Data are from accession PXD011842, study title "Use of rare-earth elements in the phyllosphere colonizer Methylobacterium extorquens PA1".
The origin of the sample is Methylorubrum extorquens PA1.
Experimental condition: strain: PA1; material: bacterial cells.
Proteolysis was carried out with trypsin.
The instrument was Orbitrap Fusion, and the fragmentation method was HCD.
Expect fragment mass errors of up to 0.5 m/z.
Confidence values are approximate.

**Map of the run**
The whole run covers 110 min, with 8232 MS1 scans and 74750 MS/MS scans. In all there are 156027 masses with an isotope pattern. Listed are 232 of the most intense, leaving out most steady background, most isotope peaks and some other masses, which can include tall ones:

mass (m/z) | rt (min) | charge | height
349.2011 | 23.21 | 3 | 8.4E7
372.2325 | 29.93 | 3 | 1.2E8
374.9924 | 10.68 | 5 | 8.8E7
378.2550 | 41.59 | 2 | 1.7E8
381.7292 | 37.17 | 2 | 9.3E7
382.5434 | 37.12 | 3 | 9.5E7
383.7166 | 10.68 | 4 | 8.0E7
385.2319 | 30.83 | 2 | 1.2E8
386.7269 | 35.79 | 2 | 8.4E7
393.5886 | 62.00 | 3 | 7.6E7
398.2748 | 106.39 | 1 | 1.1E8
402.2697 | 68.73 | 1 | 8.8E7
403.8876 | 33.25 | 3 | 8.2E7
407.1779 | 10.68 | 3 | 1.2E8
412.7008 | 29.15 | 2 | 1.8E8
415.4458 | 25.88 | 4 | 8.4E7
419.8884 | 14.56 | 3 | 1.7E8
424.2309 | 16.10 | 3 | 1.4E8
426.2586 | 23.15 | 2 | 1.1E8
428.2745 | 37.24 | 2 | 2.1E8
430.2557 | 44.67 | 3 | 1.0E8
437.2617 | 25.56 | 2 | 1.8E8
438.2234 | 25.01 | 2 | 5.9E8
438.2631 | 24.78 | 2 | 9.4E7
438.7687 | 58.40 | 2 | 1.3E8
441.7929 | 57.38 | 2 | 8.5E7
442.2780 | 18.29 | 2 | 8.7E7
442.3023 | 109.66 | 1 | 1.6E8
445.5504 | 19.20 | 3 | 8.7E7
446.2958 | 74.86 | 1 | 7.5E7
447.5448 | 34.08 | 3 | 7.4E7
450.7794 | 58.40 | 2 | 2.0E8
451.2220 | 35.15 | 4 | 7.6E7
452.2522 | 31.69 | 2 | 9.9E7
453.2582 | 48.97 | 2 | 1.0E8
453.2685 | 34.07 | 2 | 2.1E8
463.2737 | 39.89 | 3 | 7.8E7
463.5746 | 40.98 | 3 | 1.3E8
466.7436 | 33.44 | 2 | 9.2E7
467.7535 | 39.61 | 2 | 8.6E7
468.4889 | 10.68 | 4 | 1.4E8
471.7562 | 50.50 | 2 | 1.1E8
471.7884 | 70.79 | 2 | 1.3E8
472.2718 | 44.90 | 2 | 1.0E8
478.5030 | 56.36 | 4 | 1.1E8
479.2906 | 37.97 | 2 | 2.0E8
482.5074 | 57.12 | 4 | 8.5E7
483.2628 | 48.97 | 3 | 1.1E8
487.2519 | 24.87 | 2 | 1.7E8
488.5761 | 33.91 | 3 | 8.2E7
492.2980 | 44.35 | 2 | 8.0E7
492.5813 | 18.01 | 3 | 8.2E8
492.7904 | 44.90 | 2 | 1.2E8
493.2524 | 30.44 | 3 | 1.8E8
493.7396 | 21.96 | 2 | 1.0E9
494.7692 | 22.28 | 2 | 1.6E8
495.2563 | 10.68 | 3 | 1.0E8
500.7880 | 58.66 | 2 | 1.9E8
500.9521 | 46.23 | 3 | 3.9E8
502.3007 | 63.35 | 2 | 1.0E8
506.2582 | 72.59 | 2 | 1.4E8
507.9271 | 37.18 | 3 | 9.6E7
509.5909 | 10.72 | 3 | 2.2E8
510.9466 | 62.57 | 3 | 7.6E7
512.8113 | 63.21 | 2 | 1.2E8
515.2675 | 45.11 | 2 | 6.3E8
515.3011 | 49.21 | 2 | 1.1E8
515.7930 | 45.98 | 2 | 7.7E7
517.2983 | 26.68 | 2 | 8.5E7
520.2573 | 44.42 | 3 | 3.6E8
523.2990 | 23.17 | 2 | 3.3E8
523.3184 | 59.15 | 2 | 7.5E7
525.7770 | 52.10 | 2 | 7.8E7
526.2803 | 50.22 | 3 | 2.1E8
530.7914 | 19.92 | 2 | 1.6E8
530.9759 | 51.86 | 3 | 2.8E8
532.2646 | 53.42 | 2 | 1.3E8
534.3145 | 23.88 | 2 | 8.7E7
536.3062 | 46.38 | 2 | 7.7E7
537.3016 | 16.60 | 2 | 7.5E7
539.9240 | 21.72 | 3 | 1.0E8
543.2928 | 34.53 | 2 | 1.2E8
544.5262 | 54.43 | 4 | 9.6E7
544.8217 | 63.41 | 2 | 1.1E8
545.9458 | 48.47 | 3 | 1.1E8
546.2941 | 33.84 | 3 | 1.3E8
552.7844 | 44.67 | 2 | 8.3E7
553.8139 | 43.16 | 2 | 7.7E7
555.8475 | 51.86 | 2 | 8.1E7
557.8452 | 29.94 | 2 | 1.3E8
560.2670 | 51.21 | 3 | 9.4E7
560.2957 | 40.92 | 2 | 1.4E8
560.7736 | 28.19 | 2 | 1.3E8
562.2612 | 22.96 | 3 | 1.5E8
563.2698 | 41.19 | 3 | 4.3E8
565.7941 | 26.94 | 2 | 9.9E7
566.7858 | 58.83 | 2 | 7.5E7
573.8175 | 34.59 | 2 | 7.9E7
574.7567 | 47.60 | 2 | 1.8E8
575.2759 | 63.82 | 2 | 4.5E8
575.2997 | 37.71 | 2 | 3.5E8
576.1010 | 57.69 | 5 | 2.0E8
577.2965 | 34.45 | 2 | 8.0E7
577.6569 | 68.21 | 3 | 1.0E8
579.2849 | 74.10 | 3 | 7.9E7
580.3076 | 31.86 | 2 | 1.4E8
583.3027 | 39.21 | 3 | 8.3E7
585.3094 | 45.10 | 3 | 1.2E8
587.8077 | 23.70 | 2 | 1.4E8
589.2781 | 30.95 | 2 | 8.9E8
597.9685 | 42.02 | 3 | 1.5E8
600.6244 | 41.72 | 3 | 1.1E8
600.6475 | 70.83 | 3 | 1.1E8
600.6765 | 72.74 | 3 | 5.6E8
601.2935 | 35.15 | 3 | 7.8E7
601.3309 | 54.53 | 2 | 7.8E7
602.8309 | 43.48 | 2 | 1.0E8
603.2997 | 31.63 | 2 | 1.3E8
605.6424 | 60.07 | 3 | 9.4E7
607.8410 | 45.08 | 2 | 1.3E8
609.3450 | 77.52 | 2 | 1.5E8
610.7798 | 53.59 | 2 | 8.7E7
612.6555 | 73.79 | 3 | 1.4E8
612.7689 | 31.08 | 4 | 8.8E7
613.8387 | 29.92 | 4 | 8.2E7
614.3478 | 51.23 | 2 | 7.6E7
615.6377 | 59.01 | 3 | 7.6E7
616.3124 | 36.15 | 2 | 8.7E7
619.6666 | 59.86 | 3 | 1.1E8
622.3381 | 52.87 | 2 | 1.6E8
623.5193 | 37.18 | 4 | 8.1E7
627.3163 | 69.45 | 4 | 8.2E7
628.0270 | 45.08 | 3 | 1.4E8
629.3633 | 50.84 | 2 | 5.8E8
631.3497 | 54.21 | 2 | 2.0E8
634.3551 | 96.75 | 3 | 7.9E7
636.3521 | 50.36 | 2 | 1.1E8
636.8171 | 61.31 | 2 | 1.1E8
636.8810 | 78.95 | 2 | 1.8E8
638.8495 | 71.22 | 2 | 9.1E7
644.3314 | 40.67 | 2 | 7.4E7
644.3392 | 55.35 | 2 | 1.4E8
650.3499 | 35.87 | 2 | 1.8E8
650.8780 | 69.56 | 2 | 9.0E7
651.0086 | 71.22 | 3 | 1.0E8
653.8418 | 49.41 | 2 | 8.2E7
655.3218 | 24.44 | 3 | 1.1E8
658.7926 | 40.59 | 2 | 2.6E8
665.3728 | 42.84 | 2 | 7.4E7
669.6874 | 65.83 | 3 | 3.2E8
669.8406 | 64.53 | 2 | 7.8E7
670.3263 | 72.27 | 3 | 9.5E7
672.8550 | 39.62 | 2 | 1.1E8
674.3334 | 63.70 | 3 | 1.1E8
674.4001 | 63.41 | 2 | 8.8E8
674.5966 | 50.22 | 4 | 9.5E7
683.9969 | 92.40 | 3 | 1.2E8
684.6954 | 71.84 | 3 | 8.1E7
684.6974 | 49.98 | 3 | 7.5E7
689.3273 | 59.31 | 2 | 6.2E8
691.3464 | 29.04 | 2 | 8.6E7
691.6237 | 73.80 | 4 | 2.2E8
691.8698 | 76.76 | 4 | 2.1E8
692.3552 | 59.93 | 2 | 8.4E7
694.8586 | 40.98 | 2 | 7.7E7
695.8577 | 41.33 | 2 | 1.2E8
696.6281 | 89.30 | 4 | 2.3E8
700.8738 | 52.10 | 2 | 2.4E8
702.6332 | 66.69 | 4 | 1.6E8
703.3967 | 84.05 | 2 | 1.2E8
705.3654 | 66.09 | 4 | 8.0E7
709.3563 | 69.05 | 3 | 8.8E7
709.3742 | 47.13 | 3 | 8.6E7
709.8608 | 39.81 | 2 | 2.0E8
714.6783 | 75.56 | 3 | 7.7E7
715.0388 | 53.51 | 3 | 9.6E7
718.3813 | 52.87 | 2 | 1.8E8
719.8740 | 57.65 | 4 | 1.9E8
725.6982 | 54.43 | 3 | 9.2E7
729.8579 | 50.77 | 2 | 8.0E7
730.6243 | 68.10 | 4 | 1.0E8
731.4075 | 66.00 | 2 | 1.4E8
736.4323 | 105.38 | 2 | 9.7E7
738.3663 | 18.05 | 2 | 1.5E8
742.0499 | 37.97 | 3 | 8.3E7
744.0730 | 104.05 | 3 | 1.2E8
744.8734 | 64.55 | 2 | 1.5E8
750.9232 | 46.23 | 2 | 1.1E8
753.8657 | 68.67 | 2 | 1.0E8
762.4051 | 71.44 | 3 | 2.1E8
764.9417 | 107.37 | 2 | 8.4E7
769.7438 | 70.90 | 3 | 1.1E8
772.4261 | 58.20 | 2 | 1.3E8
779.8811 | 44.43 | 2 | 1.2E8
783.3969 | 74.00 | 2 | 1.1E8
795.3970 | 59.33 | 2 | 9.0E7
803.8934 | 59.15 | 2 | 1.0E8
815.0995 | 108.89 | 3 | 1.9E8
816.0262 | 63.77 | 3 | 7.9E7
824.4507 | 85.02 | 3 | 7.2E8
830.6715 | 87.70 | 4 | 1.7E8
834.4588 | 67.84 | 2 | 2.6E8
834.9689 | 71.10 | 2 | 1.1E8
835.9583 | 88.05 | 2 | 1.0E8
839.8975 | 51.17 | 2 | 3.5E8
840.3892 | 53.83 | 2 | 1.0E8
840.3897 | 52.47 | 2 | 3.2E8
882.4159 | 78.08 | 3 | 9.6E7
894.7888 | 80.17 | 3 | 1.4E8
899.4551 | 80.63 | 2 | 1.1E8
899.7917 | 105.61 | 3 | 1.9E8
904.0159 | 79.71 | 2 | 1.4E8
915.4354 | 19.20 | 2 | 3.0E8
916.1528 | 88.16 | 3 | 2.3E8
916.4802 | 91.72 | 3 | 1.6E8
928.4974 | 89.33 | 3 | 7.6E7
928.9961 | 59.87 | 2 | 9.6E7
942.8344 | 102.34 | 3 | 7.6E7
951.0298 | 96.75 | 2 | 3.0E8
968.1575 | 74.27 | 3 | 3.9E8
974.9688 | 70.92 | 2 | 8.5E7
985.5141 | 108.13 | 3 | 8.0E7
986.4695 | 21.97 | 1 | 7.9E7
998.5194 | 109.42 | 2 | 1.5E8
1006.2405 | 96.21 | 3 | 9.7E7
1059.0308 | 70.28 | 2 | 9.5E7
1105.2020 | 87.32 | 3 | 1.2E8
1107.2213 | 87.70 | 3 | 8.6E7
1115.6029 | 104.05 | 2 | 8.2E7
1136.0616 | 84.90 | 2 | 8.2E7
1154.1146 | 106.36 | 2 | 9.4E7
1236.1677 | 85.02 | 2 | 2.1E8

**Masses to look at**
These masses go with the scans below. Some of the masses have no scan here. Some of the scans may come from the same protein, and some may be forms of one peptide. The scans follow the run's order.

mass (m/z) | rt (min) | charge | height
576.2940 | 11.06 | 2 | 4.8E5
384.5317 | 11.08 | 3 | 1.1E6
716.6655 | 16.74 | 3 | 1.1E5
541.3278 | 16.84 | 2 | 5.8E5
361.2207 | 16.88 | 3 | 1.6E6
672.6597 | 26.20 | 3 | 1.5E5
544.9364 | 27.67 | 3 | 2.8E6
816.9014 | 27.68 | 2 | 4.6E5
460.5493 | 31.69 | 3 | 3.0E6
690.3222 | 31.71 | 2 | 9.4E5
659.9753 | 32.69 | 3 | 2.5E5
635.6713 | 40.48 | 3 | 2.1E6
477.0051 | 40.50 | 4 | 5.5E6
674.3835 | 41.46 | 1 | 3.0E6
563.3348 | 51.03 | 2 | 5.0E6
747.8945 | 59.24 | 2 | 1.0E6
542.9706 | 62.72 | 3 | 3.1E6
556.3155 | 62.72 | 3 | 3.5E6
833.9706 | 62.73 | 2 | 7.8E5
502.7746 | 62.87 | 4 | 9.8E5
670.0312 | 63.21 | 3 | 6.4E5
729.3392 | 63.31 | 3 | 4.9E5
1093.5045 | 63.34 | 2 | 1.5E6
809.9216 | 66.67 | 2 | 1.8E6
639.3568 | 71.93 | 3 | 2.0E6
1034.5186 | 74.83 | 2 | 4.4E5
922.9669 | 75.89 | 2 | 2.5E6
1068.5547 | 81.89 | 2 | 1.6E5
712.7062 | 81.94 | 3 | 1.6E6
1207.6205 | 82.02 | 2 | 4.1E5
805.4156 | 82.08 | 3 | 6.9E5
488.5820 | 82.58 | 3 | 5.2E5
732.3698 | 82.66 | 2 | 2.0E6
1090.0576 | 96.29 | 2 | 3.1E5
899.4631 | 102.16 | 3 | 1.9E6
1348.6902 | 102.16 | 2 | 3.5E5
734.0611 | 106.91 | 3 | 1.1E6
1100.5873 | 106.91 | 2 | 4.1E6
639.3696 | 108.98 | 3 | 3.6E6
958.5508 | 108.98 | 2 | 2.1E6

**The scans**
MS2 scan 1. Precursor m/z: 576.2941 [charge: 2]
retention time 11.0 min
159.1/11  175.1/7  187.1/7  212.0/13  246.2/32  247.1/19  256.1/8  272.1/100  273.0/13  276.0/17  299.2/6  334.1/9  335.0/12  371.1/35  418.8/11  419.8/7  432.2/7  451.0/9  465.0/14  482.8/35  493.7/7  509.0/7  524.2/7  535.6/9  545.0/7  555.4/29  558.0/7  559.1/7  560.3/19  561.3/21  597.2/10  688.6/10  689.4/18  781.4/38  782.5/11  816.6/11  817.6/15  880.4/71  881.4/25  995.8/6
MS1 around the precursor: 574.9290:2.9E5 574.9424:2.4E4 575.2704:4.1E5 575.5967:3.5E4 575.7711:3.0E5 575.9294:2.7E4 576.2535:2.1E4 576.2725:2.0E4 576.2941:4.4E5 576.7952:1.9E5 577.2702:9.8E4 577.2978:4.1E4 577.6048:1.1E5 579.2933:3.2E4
Proposed peptide: VRDPEPGEPR (confidence 0.99)
Source protein: Acyl-CoA dehydrogenase domain protein (Mchl_4633, B7KQ14, Methylorubrum extorquens)
Interpreted peaks:
mz,ion
175.1,y1+
256.1,b2+
272.1,y2+
299.2,b5++
371.1,b3+
555.4,y5+
597.2,b5+
781.4,y7+
782.5,y7+ isotope
880.4,b8+
881.4,b8+ isotope

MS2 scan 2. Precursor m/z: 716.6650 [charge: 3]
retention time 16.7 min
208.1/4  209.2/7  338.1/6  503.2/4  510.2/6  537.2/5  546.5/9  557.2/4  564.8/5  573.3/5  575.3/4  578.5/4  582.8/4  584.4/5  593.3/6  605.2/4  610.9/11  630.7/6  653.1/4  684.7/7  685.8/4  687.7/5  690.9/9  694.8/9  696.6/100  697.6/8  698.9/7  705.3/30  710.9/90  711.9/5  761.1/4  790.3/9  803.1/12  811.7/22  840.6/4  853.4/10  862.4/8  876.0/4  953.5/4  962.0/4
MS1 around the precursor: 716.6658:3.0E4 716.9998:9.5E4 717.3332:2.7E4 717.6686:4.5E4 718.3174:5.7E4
Proposed peptide: QPEATTEK[Carbamyl]ESSSERPEGSR (confidence 0.40)
Source protein: Putative hydrolase (TK0001_1400, A0A1P8QPI9, Methylorubrum extorquens), if the peptide is right
Interpreted peaks:
mz,ion
208.1,b2-H2O+
338.1,b3-NH3+
510.2,b5-NH3+
546.5,y10++
610.9,y11++ or b16+++
696.6,y12++
710.9,precursor-H2O+++
761.1,y13++
811.7,y14++
853.4,y15-NH3++ or y15-H2O++
962.0,y17++

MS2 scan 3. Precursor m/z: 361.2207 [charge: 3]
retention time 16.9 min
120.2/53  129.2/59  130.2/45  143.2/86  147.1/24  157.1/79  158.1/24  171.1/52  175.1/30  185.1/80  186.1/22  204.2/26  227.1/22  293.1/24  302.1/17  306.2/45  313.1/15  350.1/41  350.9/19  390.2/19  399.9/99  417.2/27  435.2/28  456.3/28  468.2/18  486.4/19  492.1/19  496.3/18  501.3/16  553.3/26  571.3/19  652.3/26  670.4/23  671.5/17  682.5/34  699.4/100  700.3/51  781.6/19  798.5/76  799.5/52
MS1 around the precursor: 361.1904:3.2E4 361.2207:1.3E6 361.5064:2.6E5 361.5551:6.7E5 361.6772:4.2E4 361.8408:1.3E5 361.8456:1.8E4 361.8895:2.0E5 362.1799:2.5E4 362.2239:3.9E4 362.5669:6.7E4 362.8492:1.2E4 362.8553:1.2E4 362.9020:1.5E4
Proposed peptide: VAIVGRPNAGK (confidence 0.99)
Source protein: GTPase Der (engA, A0A1S1P018, Methylorubrum extorquens)
Interpreted peaks:
mz,ion
129.2,y1-H2O+
143.2,a2+
147.1,y1+
171.1,b2+
204.2,y2+
350.1,y7++
399.9,y8++
456.3,y9++
468.2,b10++
486.4,y5+
492.1,y10++
699.4,y7+
700.3,y7+ isotope
798.5,y8+

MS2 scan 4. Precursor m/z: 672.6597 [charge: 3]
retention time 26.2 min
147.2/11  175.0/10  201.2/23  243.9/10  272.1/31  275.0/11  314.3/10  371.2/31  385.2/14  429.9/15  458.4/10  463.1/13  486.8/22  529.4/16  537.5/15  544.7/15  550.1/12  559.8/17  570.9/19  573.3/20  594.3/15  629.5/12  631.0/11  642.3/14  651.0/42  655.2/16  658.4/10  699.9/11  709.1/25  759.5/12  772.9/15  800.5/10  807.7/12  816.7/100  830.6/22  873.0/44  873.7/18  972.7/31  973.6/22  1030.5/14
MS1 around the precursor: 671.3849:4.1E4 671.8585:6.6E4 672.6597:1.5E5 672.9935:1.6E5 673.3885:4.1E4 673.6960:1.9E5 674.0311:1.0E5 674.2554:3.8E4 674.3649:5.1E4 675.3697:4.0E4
Proposed peptide: RDADDMSAIDAGRAPAEVR (confidence 0.30) or GATVADGQGTGTLINDDTGPR (confidence 0.20)
Interpreted peaks for the first candidate:
mz,ion
175.0,y1+
243.9,a2+
272.1,b2+
385.2,y3-H2O+
573.3,b5+
642.3,y6+
807.7,b16++
873.0,y17++

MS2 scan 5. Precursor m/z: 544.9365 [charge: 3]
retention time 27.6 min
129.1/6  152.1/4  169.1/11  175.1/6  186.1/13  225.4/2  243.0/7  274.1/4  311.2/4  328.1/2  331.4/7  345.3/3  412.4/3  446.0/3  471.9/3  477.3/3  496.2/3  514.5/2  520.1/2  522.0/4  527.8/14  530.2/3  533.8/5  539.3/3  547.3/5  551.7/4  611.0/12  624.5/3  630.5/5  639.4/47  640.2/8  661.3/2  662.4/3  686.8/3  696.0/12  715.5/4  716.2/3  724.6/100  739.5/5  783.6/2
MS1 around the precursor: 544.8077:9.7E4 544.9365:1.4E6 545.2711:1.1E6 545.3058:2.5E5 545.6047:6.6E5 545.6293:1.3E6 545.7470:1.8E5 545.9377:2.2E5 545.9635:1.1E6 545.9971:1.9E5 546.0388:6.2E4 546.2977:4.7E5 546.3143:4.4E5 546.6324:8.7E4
Proposed peptide: GQGLGTQTLDDESRR (confidence 0.99)
Source protein: Acyl-CoA dehydrogenase domain protein (Mchl_4633, B7KQ14, Methylorubrum extorquens)
Interpreted peaks:
mz,ion
169.1,b2-NH3+
175.1,y1+
186.1,b2+
547.3,y4+
611.0,y10++
639.4,y11++
662.4,y5+
696.0,y12++
724.6,y13++

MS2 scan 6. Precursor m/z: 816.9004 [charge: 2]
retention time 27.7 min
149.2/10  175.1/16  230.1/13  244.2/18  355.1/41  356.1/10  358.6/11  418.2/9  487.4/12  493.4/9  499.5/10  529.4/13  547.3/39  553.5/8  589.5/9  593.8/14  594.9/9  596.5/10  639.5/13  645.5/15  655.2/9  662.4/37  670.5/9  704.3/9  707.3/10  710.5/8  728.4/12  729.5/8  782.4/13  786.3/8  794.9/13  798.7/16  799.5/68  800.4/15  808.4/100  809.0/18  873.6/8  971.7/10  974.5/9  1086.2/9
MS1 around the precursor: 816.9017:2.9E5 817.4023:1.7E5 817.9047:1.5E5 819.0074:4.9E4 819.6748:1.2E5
The same neutral mass as scan 5, in a different charge state and at about the same time. Recurring here: that scan's y1+, y4+, y5+ and y11++.
Proposed peptide: GQGLGTQTLDDESRR (confidence 0.90)
Source protein: Acyl-CoA dehydrogenase domain protein (Mchl_4633, B7KQ14, Methylorubrum extorquens)
Interpreted peaks:
mz,ion
175.1,y1+
418.2,y3+
547.3,y4+
639.5,y11++
662.4,y5+
808.4,precursor-H2O++
971.7,b10+
974.5,y8-NH3+

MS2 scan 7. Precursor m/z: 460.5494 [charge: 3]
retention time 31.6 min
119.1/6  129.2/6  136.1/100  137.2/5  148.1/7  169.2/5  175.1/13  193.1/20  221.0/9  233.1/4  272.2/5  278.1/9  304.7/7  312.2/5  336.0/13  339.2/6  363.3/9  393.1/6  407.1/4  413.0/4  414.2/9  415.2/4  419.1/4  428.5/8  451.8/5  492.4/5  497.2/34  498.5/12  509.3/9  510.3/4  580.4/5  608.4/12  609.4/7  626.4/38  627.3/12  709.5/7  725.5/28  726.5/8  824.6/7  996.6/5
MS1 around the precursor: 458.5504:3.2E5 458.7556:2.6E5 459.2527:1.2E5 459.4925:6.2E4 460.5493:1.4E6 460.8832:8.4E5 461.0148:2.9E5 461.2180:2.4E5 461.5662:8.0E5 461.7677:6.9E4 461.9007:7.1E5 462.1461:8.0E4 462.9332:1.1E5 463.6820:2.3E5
Proposed peptide: YGYGDVVEGQHR (confidence 0.99)
Source protein: Putative hydrolase (TK0001_1400, A0A1P8QPI9, Methylorubrum extorquens)
Interpreted peaks:
mz,ion
136.1,immonium Y
175.1,y1+
193.1,a2+
221.0,b2+
312.2,y2+
363.3,y6++
497.2,y4+
498.5,y9++
580.4,y10++
608.4,y5-H2O+ or y11++
626.4,y5+
627.3,y5+ isotope
725.5,y6+
726.5,y6+ isotope
824.6,y7+
996.6,y9+

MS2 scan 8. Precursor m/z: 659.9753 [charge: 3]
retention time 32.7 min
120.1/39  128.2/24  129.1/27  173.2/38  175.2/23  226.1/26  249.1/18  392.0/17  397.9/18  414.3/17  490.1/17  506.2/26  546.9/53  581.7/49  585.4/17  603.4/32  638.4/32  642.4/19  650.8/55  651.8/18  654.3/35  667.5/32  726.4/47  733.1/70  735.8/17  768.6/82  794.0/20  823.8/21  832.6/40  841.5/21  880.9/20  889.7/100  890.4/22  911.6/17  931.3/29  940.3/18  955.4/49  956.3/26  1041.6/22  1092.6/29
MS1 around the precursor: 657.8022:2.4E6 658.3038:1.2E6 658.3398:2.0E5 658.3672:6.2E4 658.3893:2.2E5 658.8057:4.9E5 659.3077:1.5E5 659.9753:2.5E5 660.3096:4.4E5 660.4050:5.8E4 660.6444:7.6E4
Proposed peptide: VTNQAMQLHGGN[Deamidated]GYTTER (confidence 0.98)
Source protein: Acyl-CoA dehydrogenase domain protein (Mchl_4633, B7KQ14, Methylorubrum extorquens)
Interpreted peaks:
mz,ion
173.2,a2+
175.2,y1+
506.2,y4+
546.9,y10++
603.4,y11++
654.3,precursor-H2O+++
667.5,y12++
726.4,y6+
733.1,y13++
768.6,y14++
832.6,y15++
841.5,y7+
889.7,y16++
940.3,y17++
955.4,y9+
956.3,y9+ isotope
1092.6,y10+

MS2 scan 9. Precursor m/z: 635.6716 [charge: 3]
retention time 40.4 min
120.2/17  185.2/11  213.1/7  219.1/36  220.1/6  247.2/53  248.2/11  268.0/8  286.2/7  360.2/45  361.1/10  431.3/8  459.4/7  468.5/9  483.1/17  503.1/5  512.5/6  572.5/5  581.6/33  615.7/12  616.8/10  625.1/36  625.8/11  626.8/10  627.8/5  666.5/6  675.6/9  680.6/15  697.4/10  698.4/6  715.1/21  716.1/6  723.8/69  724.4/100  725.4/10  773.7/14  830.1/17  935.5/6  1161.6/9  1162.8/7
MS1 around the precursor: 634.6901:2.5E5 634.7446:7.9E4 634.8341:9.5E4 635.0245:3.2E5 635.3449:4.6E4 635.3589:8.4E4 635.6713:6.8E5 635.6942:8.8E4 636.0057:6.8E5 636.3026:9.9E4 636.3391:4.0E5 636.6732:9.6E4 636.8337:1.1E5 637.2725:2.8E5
Proposed peptide: FVLVPTSPETHGHQSLR (confidence 0.99)
Source protein: Putative hydrolase (TK0001_1400, A0A1P8QPI9, Methylorubrum extorquens)
Interpreted peaks:
mz,ion
120.2,immonium F
219.1,a2+
247.2,b2+
360.2,b3+
361.1,b3+ isotope
431.3,a4+
459.4,b4+
468.5,y8++ or b13+++
483.1,y13+++
503.1,y4+
572.5,y10-H2O++
581.6,y10++
625.1,y11++
666.5,y12-H2O++
675.6,y12++
697.4,y6+
715.1,y13-H2O++
723.8,y13++
773.7,y14++
830.1,y15++
935.5,y8+
1161.6,y10+
1162.8,y10+ isotope

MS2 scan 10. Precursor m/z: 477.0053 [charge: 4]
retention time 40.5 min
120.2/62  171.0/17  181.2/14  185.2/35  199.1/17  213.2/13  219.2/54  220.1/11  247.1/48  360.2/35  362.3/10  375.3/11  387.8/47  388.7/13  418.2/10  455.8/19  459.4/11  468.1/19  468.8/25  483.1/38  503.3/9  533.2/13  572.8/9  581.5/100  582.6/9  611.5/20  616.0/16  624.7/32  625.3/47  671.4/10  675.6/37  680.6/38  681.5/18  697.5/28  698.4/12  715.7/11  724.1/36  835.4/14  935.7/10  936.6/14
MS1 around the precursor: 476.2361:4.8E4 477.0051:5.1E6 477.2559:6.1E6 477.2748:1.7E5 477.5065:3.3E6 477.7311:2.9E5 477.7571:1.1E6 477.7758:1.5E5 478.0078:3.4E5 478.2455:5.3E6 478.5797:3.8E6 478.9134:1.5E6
The same neutral mass as scan 9, in a different charge state and at about the same time. Recurring here: that scan's b4+, y4+, y6+, y10++, y11++, y12++, y13++ and y13+++.
Proposed peptide: FVLVPTSPETHGHQSLR (confidence 0.99)
Source protein: Putative hydrolase (TK0001_1400, A0A1P8QPI9, Methylorubrum extorquens)
Interpreted peaks:
mz,ion
120.2,immonium F
219.2,a2+
247.1,b2+
360.2,b3+
375.3,y3+
459.4,b4+
468.1,y8++
483.1,y13+++
503.3,y4+
533.2,y9++
581.5,y10++
624.7,y11++
675.6,y12++
697.5,y6+
698.4,y6+ isotope
724.1,y13++

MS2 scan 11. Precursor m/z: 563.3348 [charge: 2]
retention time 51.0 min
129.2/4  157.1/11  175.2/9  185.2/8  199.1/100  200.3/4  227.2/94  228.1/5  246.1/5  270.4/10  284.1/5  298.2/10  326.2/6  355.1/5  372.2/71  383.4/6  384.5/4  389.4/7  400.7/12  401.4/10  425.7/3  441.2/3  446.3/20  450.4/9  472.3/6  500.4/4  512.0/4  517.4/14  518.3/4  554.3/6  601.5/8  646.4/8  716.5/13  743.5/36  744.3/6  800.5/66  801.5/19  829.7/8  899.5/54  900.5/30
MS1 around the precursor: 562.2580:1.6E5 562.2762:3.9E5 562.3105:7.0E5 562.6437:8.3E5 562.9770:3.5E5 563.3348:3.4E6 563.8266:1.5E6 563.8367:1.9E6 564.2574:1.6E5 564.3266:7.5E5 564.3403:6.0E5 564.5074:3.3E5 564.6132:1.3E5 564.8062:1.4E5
Proposed peptide: LLVGPEAGITR (confidence 0.99)
Source protein: GTPase Der (engA, A0A1S1P018, Methylorubrum extorquens)
Interpreted peaks:
mz,ion
157.1,y1-H2O+
175.2,y1+
199.1,a2+
227.2,b2+
298.2,a3+
326.2,b3+
372.2,y7++
383.4,b4+
389.4,y3+
400.7,y8++
446.3,y4+
450.4,y9++
500.4,y5-NH3+
517.4,y5+
518.3,y5+ isotope
646.4,y6+
743.5,y7+
744.3,y7+ isotope
800.5,y8+
801.5,y8+ isotope
899.5,y9+
900.5,y9+ isotope

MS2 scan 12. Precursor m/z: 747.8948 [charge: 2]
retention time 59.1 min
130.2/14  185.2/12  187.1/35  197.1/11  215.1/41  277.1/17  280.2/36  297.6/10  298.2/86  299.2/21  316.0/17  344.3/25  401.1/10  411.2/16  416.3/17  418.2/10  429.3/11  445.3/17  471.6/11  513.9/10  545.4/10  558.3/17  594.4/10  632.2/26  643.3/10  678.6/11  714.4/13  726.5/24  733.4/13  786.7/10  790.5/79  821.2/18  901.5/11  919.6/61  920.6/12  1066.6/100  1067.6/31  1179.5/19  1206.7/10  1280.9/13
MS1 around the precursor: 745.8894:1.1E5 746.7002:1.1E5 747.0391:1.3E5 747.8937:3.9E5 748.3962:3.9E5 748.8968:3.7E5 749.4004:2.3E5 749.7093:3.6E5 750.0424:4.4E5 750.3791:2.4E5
Proposed peptide: LTTIFEGTSEIQR (confidence 0.99)
Source protein: Acyl-CoA dehydrogenase domain protein (Mchl_4633, B7KQ14, Methylorubrum extorquens)
Interpreted peaks:
mz,ion
187.1,a2+
197.1,b2-H2O+
215.1,b2+
298.2,b3-H2O+
316.0,b3+
411.2,b4-H2O+
416.3,y3+
429.3,b4+
545.4,y4+
558.3,b5-H2O+
632.2,y5+
733.4,y6+
790.5,y7+
901.5,y8-H2O+
919.6,y8+
920.6,y8+ isotope
1066.6,y9+
1067.6,y9+ isotope
1179.5,y10+
1280.9,y11+

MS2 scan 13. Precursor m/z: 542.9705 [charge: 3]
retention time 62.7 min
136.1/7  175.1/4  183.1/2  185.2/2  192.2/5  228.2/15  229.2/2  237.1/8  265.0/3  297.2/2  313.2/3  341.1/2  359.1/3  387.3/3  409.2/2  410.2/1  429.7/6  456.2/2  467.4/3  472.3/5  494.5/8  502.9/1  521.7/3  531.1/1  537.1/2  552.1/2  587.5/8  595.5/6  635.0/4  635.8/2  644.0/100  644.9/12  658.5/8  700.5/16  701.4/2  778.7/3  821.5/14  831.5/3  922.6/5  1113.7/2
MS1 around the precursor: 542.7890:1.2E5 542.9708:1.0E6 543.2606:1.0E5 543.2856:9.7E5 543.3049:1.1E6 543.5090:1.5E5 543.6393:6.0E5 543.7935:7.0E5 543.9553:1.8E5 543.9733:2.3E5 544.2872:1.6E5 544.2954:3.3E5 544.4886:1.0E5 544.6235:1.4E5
Proposed peptide: AGVLPSDRPFAELVR (confidence 0.99)
Source protein: GTPase Der (engA, A0A1S1P018, Methylorubrum extorquens)
Interpreted peaks:
mz,ion
175.1,y1+
228.2,b3+
387.3,y3+
494.5,y8++
587.5,y5+
595.5,y10++
635.0,y11-H2O++
644.0,y11++
700.5,y12++
778.7,y14++
831.5,y7+

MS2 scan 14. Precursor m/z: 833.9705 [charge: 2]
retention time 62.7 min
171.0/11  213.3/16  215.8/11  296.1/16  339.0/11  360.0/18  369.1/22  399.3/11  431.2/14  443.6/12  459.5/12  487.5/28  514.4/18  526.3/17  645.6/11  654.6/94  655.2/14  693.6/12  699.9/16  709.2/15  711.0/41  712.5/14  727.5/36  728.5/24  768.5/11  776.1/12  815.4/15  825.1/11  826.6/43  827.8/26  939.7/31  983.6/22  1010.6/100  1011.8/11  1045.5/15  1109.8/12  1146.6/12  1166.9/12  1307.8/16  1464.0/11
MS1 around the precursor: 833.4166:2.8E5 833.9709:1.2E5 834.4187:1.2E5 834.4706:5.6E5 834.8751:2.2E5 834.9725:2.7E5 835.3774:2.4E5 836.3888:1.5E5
Proposed peptide: MDLPTVAIVGRPNVGK (confidence 0.99)
Source protein: GTPase Der (engA, A0A1S1P018, Methylorubrum extorquens)
Interpreted peaks:
mz,ion
399.3,y4-H2O+
514.4,y5+
645.6,y13-H2O++
654.6,y13++
711.0,y14++
727.5,y7+
728.5,b7+
768.5,y15++
825.1,precursor-H2O++
826.6,y8+
939.7,y9+
1010.6,y10+
1011.8,y10+ isotope
1109.8,y11+
1307.8,y13+
1464.0,b14+

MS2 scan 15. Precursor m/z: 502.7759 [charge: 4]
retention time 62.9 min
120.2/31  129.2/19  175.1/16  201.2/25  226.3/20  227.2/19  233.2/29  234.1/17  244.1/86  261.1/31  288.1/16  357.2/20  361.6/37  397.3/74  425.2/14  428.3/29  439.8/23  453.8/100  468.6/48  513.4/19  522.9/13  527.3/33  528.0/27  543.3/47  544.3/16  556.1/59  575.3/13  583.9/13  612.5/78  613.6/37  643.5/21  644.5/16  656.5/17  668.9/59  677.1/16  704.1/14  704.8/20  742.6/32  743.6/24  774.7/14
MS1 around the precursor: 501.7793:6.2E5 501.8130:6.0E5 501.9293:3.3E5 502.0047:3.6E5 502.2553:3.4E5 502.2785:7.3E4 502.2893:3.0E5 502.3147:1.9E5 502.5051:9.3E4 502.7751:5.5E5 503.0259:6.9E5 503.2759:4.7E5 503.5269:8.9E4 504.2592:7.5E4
Proposed peptide: SRPPHFALFGNQLDALPK (confidence 0.99)
Source protein: GTPase Der (engA, A0A1S1P018, Methylorubrum extorquens)
Interpreted peaks:
mz,ion
120.2,immonium F
129.2,y1-H2O+
244.1,y2+ or b2+
288.1,b5++
357.2,y3+
361.6,b6++
397.3,b7++
428.3,y4+
453.8,b8++
527.3,b9++
543.3,y5+
544.3,y5+ isotope
556.1,b10++
575.3,b5+
656.5,y6+
677.1,b12++

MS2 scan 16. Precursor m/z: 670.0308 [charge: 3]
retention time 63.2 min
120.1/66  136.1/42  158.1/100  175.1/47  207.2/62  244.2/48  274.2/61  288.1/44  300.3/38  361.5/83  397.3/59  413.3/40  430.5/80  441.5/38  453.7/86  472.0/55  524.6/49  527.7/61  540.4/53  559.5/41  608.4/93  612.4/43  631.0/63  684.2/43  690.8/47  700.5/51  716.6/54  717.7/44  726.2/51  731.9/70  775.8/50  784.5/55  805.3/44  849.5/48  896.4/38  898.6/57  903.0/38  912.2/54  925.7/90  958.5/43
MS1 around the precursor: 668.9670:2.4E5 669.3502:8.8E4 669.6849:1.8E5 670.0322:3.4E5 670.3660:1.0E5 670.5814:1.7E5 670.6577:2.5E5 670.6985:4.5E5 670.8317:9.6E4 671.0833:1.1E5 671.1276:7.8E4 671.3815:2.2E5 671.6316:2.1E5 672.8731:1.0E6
Proposed peptide: SRPPHFALFGNQLDALPK (confidence 0.90)
Source protein: GTPase Der (engA, A0A1S1P018, Methylorubrum extorquens)
Interpreted peaks:
mz,ion
120.1,immonium F
244.2,y2+ or b2+
397.3,b7++
524.6,y14+++
527.7,b9++ or b14+++
608.4,y11++
784.5,y7+
898.6,y8+

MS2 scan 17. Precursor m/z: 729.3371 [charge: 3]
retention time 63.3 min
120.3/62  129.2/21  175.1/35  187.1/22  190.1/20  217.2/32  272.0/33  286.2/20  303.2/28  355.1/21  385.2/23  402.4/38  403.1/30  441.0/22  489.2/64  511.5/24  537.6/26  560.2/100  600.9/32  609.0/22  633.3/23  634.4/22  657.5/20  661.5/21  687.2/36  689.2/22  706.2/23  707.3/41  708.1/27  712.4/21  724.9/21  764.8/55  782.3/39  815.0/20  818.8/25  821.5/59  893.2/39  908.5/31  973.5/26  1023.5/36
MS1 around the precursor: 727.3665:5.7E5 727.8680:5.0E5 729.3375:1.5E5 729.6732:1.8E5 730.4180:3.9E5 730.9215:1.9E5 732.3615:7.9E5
Proposed peptide: LTGLYGDEGADADSGGFASVQR (confidence 0.99)
Source protein: Acyl-CoA dehydrogenase domain protein (Mchl_4633, B7KQ14, Methylorubrum extorquens)
Interpreted peaks:
mz,ion
120.3,immonium F
175.1,y1+
187.1,a2+
272.0,b3+
286.2,y2-NH3+
303.2,y2+
385.2,b4+
402.4,y3+
489.2,y4+
560.2,y5+
707.3,y6+
724.9,y15-H2O++
821.5,y8+
893.2,b19++
908.5,y9+
1023.5,y10+

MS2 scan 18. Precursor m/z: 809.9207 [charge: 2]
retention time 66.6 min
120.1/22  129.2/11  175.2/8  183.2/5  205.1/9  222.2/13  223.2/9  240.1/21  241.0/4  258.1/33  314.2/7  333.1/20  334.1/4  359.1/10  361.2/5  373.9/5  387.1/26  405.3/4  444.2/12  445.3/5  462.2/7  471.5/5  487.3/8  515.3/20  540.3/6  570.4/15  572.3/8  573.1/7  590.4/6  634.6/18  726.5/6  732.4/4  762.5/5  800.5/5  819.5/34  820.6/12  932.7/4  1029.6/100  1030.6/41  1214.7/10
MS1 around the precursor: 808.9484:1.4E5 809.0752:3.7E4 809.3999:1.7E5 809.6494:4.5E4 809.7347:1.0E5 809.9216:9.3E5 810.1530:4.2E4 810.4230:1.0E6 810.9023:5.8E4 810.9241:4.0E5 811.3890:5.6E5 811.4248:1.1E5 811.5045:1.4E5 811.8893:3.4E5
Proposed peptide: EQFGQPIGQFQALR (confidence 0.99)
Source protein: Acyl-CoA dehydrogenase domain protein (Mchl_4633, B7KQ14, Methylorubrum extorquens)
Interpreted peaks:
mz,ion
120.1,immonium F
175.2,y1+
240.1,b2-H2O+
258.1,b2+
359.1,y3+
387.1,b3-H2O+
405.3,b3+
444.2,b4-H2O+
462.2,b4+
487.3,y4+
515.3,y9++
572.3,b5-H2O+
590.4,b5+
634.6,y5+
762.5,y6+
800.5,b7+
819.5,y7+
820.6,y7+ isotope
932.7,y8+
1029.6,y9+
1030.6,y9+ isotope
1214.7,y11+

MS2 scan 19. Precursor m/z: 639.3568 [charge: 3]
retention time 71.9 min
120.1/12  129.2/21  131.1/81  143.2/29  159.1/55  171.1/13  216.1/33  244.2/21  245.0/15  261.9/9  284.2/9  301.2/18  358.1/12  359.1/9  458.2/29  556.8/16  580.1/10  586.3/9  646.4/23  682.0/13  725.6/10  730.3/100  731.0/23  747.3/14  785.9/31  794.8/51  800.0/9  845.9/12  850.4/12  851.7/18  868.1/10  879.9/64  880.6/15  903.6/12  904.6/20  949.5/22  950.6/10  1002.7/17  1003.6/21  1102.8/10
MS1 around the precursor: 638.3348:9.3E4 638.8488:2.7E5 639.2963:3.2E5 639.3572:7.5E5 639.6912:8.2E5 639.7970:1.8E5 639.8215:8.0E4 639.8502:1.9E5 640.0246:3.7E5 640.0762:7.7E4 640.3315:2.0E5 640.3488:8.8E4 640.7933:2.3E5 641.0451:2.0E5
Proposed peptide: SAGLEPFLVVKEPGTFPK (confidence 0.90)
Source protein: Acyl-CoA dehydrogenase domain protein (Mchl_4633, B7KQ14, Methylorubrum extorquens)
Interpreted peaks:
mz,ion
120.1,immonium F
129.2,y1-H2O+
131.1,a2+
159.1,b2+
216.1,b3+
244.2,y2+
301.2,a4+
458.2,b5+
646.4,y6+
730.3,y13++
794.8,y14++
879.9,y16++
903.6,y8+
1002.7,y9+

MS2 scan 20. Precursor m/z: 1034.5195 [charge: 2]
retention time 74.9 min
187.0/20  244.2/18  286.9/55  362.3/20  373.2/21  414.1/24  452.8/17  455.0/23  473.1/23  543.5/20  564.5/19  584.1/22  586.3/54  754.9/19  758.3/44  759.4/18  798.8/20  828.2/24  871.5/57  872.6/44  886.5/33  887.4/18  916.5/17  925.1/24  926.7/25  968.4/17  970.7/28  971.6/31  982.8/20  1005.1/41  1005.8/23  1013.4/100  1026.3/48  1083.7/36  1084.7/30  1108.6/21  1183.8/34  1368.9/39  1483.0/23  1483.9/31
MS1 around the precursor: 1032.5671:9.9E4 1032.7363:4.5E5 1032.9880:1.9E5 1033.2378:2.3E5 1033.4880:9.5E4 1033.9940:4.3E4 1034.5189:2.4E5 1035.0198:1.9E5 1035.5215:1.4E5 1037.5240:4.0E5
Proposed peptide: no peptide assigned

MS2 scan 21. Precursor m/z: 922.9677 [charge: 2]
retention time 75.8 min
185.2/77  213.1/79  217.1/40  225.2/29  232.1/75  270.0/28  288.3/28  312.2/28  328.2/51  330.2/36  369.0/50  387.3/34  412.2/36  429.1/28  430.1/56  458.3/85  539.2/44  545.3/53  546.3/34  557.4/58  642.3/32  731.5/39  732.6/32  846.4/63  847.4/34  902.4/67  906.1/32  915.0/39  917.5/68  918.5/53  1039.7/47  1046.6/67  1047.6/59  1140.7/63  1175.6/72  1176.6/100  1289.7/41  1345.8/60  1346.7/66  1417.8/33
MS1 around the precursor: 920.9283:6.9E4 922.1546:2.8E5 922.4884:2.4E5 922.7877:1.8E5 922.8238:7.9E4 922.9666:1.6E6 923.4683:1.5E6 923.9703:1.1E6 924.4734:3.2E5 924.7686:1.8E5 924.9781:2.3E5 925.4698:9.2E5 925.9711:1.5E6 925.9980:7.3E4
Proposed peptide: VIDTAGLEEADADSLLGR (confidence 0.99)
Source protein: GTPase Der (engA, A0A1S1P018, Methylorubrum extorquens)
Interpreted peaks:
mz,ion
185.2,a2+
213.1,b2+
232.1,y2+
328.2,b3+
429.1,b4+
458.3,y4+
545.3,y5+
557.4,b6+
731.5,y7+
846.4,y8+
847.4,y8+ isotope
917.5,y9+
1046.6,y10+
1175.6,y11+
1345.8,y13+

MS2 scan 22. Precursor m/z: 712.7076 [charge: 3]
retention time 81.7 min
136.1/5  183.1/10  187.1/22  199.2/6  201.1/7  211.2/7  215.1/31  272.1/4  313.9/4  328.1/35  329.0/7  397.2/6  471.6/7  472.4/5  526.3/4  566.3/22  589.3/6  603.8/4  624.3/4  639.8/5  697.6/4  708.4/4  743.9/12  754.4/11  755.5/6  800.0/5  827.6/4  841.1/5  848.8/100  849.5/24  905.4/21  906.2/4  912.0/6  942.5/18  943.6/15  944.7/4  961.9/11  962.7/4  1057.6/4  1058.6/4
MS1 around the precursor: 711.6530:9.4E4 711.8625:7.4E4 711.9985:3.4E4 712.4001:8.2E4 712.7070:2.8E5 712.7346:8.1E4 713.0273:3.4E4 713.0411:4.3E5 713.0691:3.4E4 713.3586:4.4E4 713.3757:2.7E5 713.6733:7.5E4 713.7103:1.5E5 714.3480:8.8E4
Proposed peptide: DVILPLADELDPQKGEMPR (confidence 0.90)
Source protein: Acyl-CoA dehydrogenase domain protein (Mchl_4633, B7KQ14, Methylorubrum extorquens)
Interpreted peaks:
mz,ion
187.1,a2+
215.1,b2+
272.1,y2+
328.1,b3+
566.3,y15+++
589.3,y5+
603.8,y16+++
800.0,y14++
848.8,y15++
905.4,y16++
942.5,y8+
961.9,y17++
1057.6,y9+

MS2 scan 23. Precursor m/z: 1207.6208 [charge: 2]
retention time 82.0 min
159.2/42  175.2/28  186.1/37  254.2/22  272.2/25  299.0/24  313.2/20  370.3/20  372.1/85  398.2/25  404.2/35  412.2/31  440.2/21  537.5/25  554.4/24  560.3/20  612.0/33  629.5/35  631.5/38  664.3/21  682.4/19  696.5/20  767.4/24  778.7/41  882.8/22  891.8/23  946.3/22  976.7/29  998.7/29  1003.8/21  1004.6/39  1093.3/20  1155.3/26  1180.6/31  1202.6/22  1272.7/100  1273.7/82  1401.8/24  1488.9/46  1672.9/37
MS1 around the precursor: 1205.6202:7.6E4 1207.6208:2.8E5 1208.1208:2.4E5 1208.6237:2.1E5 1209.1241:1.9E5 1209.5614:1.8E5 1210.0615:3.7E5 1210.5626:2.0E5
Proposed peptide: GQWIGSIALSEPTAGSDLAGVQTR (confidence 0.99)
Source protein: Acyl-CoA dehydrogenase domain protein (Mchl_4633, B7KQ14, Methylorubrum extorquens)
Interpreted peaks:
mz,ion
159.2,immonium W
175.2,y1+
186.1,b2+
372.1,b3+
404.2,y3+
560.3,y5+
629.5,b6+
631.5,y6+
946.3,y9+
1003.8,y10+
1272.7,y13+
1273.7,y13+ isotope
1401.8,y14+
1488.9,y15+
1672.9,y17+

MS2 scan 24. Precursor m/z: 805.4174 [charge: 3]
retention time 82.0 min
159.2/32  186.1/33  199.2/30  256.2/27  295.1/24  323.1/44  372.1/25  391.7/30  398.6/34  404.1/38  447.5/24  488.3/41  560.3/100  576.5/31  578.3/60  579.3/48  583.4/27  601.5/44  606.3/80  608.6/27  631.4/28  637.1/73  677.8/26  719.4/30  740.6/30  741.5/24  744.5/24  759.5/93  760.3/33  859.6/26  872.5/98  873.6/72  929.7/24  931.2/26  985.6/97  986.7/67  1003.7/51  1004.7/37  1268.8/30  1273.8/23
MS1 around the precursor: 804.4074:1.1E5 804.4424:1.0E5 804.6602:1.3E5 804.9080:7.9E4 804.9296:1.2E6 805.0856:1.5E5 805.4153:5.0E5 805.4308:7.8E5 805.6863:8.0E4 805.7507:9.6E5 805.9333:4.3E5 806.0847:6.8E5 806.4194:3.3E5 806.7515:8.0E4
Same neutral mass as scan 23, at another charge and at about the same time. The peaks in common include that scan's b2+, b3+, y3+, y5+, y6+ and y10+.
Proposed peptide: GQWIGSIALSEPTAGSDLAGVQTR (confidence 0.90)
Source protein: Acyl-CoA dehydrogenase domain protein (Mchl_4633, B7KQ14, Methylorubrum extorquens)
Interpreted peaks:
mz,ion
159.2,immonium W
186.1,b2+
372.1,b3+
404.1,y3+
560.3,y5+
631.4,y6+
637.1,y13++
744.5,y7+
859.6,y8+
1003.7,y10+
1004.7,y10+ isotope

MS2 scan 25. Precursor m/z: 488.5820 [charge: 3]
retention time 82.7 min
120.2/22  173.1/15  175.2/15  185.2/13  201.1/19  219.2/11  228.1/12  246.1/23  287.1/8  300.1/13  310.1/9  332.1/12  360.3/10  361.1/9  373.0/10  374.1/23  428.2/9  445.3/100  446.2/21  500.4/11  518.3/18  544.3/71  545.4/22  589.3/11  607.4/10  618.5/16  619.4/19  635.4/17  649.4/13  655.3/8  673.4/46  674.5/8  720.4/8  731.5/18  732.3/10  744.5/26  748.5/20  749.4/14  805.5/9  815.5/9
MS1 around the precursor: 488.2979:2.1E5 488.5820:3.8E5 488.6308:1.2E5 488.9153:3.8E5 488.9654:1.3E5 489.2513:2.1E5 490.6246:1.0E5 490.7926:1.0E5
Proposed peptide: FALADMAAEVAQAR (confidence 0.99)
Source protein: Acyl-CoA dehydrogenase domain protein (Mchl_4633, B7KQ14, Methylorubrum extorquens)
Interpreted peaks:
mz,ion
120.2,immonium F
175.2,y1+
201.1,b2-H2O+
219.2,b2+
246.1,y2+
332.1,b3+
373.0,y7++
374.1,y3+
445.3,y4+
446.2,y4+ isotope
500.4,b5-H2O+
518.3,b5+
544.3,y5+
545.4,y5+ isotope
649.4,b6+
673.4,y6+
674.5,y6+ isotope
720.4,b7+
744.5,y7+
815.5,y8+

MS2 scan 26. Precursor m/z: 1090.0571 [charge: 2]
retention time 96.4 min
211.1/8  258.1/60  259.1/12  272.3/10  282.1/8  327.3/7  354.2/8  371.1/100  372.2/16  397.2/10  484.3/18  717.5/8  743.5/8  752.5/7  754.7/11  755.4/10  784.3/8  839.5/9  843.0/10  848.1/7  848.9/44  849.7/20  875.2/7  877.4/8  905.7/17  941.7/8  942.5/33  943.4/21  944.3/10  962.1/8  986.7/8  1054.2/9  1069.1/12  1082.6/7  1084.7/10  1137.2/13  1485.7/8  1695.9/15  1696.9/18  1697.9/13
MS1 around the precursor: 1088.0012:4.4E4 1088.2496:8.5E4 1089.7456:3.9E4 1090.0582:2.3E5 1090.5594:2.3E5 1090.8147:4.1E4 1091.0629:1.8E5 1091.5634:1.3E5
Proposed peptide: [Carbamyl]-DVILPLADELDPQKGEMPR (confidence 0.35)
Source protein: Acyl-CoA dehydrogenase domain protein (Mchl_4633, B7KQ14, Methylorubrum extorquens), if the peptide is right
Interpreted peaks:
mz,ion
258.1,b2+
272.3,y2+
371.1,b3+
372.2,b3+ isotope
484.3,b4+
717.5,y6+
743.5,y13++
839.5,y15-H2O++
848.9,y15++
942.5,y8+
943.4,y8+ isotope
1485.7,y13+
1695.9,y15+
1696.9,y15+ isotope

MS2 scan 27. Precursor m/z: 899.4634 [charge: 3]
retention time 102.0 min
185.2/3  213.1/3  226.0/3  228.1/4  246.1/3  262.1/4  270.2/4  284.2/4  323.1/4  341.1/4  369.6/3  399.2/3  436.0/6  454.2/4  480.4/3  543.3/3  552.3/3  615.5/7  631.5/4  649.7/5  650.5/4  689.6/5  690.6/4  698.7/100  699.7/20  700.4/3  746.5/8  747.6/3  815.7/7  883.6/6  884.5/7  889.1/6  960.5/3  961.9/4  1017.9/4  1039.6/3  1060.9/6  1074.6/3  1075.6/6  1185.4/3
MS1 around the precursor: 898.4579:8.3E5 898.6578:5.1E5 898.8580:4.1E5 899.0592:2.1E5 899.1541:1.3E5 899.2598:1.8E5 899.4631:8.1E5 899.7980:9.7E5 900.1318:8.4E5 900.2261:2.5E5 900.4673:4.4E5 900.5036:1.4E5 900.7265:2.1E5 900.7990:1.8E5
Proposed peptide: VLAVNFADDELNPPQLDVMNAALAR (confidence 0.90)
Source protein: Putative hydrolase (TK0001_1400, A0A1P8QPI9, Methylorubrum extorquens)
Interpreted peaks:
mz,ion
185.2,a2+
213.1,b2+
246.1,y2+
284.2,b3+
480.4,b5-NH3+
615.5,y6+
698.7,y13++
746.5,y7+
747.6,y7+ isotope
960.5,y9+
1074.6,b10+

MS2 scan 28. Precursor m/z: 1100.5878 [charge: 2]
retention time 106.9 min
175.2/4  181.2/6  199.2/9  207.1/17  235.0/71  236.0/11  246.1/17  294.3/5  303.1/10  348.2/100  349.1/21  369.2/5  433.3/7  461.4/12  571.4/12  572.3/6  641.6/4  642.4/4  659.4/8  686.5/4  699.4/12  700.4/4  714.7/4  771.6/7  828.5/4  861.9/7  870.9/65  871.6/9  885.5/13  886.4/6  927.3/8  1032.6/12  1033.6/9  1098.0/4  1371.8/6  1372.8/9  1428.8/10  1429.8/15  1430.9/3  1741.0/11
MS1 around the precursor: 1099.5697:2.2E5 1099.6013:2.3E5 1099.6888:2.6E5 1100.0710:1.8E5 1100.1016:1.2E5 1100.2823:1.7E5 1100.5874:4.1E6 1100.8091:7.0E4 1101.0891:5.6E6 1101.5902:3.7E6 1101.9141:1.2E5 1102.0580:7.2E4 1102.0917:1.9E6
Proposed peptide: SFLIPTLGPELFGEGAPLDAR (confidence 0.99)
Source protein: Putative hydrolase (TK0001_1400, A0A1P8QPI9, Methylorubrum extorquens)
Interpreted peaks:
mz,ion
175.2,y1+
207.1,a2+
235.0,b2+
246.1,y2+
348.2,b3+
433.3,a4+
461.4,b4+
571.4,y5+
572.3,y5+ isotope
641.6,b6-H2O+
659.4,b6+
686.5,y13++
699.4,y7+
700.4,y7+ isotope
771.6,y15++
828.5,y8+
870.9,y17++
885.5,y9+
886.4,y9+ isotope
927.3,y18++
1032.6,y10+
1033.6,y10+ isotope
1371.8,y13+
1372.8,b13+
1428.8,y14+

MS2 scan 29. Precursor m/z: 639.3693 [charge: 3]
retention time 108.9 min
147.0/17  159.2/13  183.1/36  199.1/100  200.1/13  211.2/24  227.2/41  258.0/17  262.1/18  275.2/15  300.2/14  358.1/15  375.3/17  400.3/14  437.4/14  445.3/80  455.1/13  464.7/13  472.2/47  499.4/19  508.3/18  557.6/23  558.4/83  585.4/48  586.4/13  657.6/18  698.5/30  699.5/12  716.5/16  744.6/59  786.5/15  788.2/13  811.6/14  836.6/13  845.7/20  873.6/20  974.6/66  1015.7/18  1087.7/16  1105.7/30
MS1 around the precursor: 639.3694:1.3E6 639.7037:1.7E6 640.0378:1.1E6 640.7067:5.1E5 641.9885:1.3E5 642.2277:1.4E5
Proposed peptide: ILPIFNIMTESVLGLQK (confidence 0.99)
Source protein: Putative hydrolase (TK0001_1400, A0A1P8QPI9, Methylorubrum extorquens)
Interpreted peaks:
mz,ion
147.0,y1+
199.1,a2+
227.2,b2+
275.2,y2+
437.4,b4+ or y8++
445.3,y4+
472.2,b8++
558.4,y5+
657.6,y6+
698.5,b6+
699.5,b6+ isotope
744.6,y7+
788.2,y14-H2O++
811.6,b7+
836.6,y15-H2O++
845.7,y15++
873.6,y8+
974.6,y9+
1087.7,y10-H2O+
1105.7,y10+

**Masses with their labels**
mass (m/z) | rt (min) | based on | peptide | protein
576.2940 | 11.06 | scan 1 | VRDPEPGEPR | Acyl-CoA dehydrogenase domain protein (B7KQ14)
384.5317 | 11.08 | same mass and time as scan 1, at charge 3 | VRDPEPGEPR | Acyl-CoA dehydrogenase domain protein (B7KQ14)
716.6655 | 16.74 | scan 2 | QPEATTEK[Carbamyl]ESSSERPEGSR (only a guess) | Putative hydrolase (A0A1P8QPI9), if the peptide is right
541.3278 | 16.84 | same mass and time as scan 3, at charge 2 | VAIVGRPNAGK | engA
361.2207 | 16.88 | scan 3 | VAIVGRPNAGK | engA
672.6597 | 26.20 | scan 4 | RDADDMSAIDAGRAPAEVR (only a guess) | -
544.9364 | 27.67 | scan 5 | GQGLGTQTLDDESRR | Acyl-CoA dehydrogenase domain protein (B7KQ14)
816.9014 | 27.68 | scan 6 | GQGLGTQTLDDESRR | Acyl-CoA dehydrogenase domain protein (B7KQ14)
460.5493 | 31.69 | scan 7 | YGYGDVVEGQHR | Putative hydrolase (A0A1P8QPI9)
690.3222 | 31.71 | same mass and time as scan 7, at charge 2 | YGYGDVVEGQHR | Putative hydrolase (A0A1P8QPI9)
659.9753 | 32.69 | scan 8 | VTNQAMQLHGGN[Deamidated]GYTTER | Acyl-CoA dehydrogenase domain protein (B7KQ14)
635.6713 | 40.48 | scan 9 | FVLVPTSPETHGHQSLR | Putative hydrolase (A0A1P8QPI9)
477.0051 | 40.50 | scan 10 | FVLVPTSPETHGHQSLR | Putative hydrolase (A0A1P8QPI9)
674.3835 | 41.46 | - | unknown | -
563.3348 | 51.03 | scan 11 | LLVGPEAGITR | engA
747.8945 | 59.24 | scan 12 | LTTIFEGTSEIQR | Acyl-CoA dehydrogenase domain protein (B7KQ14)
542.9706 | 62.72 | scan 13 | AGVLPSDRPFAELVR | engA
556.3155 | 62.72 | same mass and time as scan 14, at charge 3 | MDLPTVAIVGRPNVGK | engA
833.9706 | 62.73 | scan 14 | MDLPTVAIVGRPNVGK | engA
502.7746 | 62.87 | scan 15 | SRPPHFALFGNQLDALPK | engA
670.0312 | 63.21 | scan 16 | SRPPHFALFGNQLDALPK | engA
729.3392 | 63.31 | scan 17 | LTGLYGDEGADADSGGFASVQR | Acyl-CoA dehydrogenase domain protein (B7KQ14)
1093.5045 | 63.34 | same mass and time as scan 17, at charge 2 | LTGLYGDEGADADSGGFASVQR | Acyl-CoA dehydrogenase domain protein (B7KQ14)
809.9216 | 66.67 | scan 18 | EQFGQPIGQFQALR | Acyl-CoA dehydrogenase domain protein (B7KQ14)
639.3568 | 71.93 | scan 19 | SAGLEPFLVVKEPGTFPK | Acyl-CoA dehydrogenase domain protein (B7KQ14)
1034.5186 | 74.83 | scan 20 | unknown | -
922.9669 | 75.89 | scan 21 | VIDTAGLEEADADSLLGR | engA
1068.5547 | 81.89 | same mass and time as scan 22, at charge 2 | DVILPLADELDPQKGEMPR | Acyl-CoA dehydrogenase domain protein (B7KQ14)
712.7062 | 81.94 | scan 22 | DVILPLADELDPQKGEMPR | Acyl-CoA dehydrogenase domain protein (B7KQ14)
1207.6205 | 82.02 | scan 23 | GQWIGSIALSEPTAGSDLAGVQTR | Acyl-CoA dehydrogenase domain protein (B7KQ14)
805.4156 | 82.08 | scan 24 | GQWIGSIALSEPTAGSDLAGVQTR | Acyl-CoA dehydrogenase domain protein (B7KQ14)
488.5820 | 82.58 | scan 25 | FALADMAAEVAQAR | Acyl-CoA dehydrogenase domain protein (B7KQ14)
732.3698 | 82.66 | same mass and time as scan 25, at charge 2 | FALADMAAEVAQAR | Acyl-CoA dehydrogenase domain protein (B7KQ14)
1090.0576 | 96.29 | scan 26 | [Carbamyl]-DVILPLADELDPQKGEMPR (only a guess) | Acyl-CoA dehydrogenase domain protein (B7KQ14), if the peptide is right
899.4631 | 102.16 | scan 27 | VLAVNFADDELNPPQLDVMNAALAR | Putative hydrolase (A0A1P8QPI9)
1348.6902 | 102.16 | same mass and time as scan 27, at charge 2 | VLAVNFADDELNPPQLDVMNAALAR | Putative hydrolase (A0A1P8QPI9)
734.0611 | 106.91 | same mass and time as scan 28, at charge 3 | SFLIPTLGPELFGEGAPLDAR | Putative hydrolase (A0A1P8QPI9)
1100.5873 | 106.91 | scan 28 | SFLIPTLGPELFGEGAPLDAR | Putative hydrolase (A0A1P8QPI9)
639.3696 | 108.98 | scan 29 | ILPIFNIMTESVLGLQK | Putative hydrolase (A0A1P8QPI9)
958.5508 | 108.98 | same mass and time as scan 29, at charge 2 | ILPIFNIMTESVLGLQK | Putative hydrolase (A0A1P8QPI9)

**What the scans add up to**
- Scans 1, 5, 6, 8, 12, 17, 18, 19, 22, 23, 24 and 25: 10 peptides of Acyl-CoA dehydrogenase domain protein (Mchl_4633, B7KQ14, Methylorubrum extorquens). These scans cover residues 36-54, 105-119, 128-151, 183-210, 243-264, 296-323, 357-374 and 385-397 of its 408 residues. Scan 26 may belong here too.
- Scans 3, 11, 13, 14, 15, 16 and 21: 6 peptides of GTPase Der (engA, A0A1S1P018, Methylorubrum extorquens). These scans cover residues 1-16, 55-72, 95-109, 182-192, 205-215 and 394-411 of its 446 residues.
- Scans 7, 9, 10, 27, 28 and 29: 5 peptides of Putative hydrolase (TK0001_1400, A0A1P8QPI9, Methylorubrum extorquens). These scans cover residues 97-117, 146-157, 241-257, 308-332 and 338-354 of its 387 residues. Scan 2 may belong here too.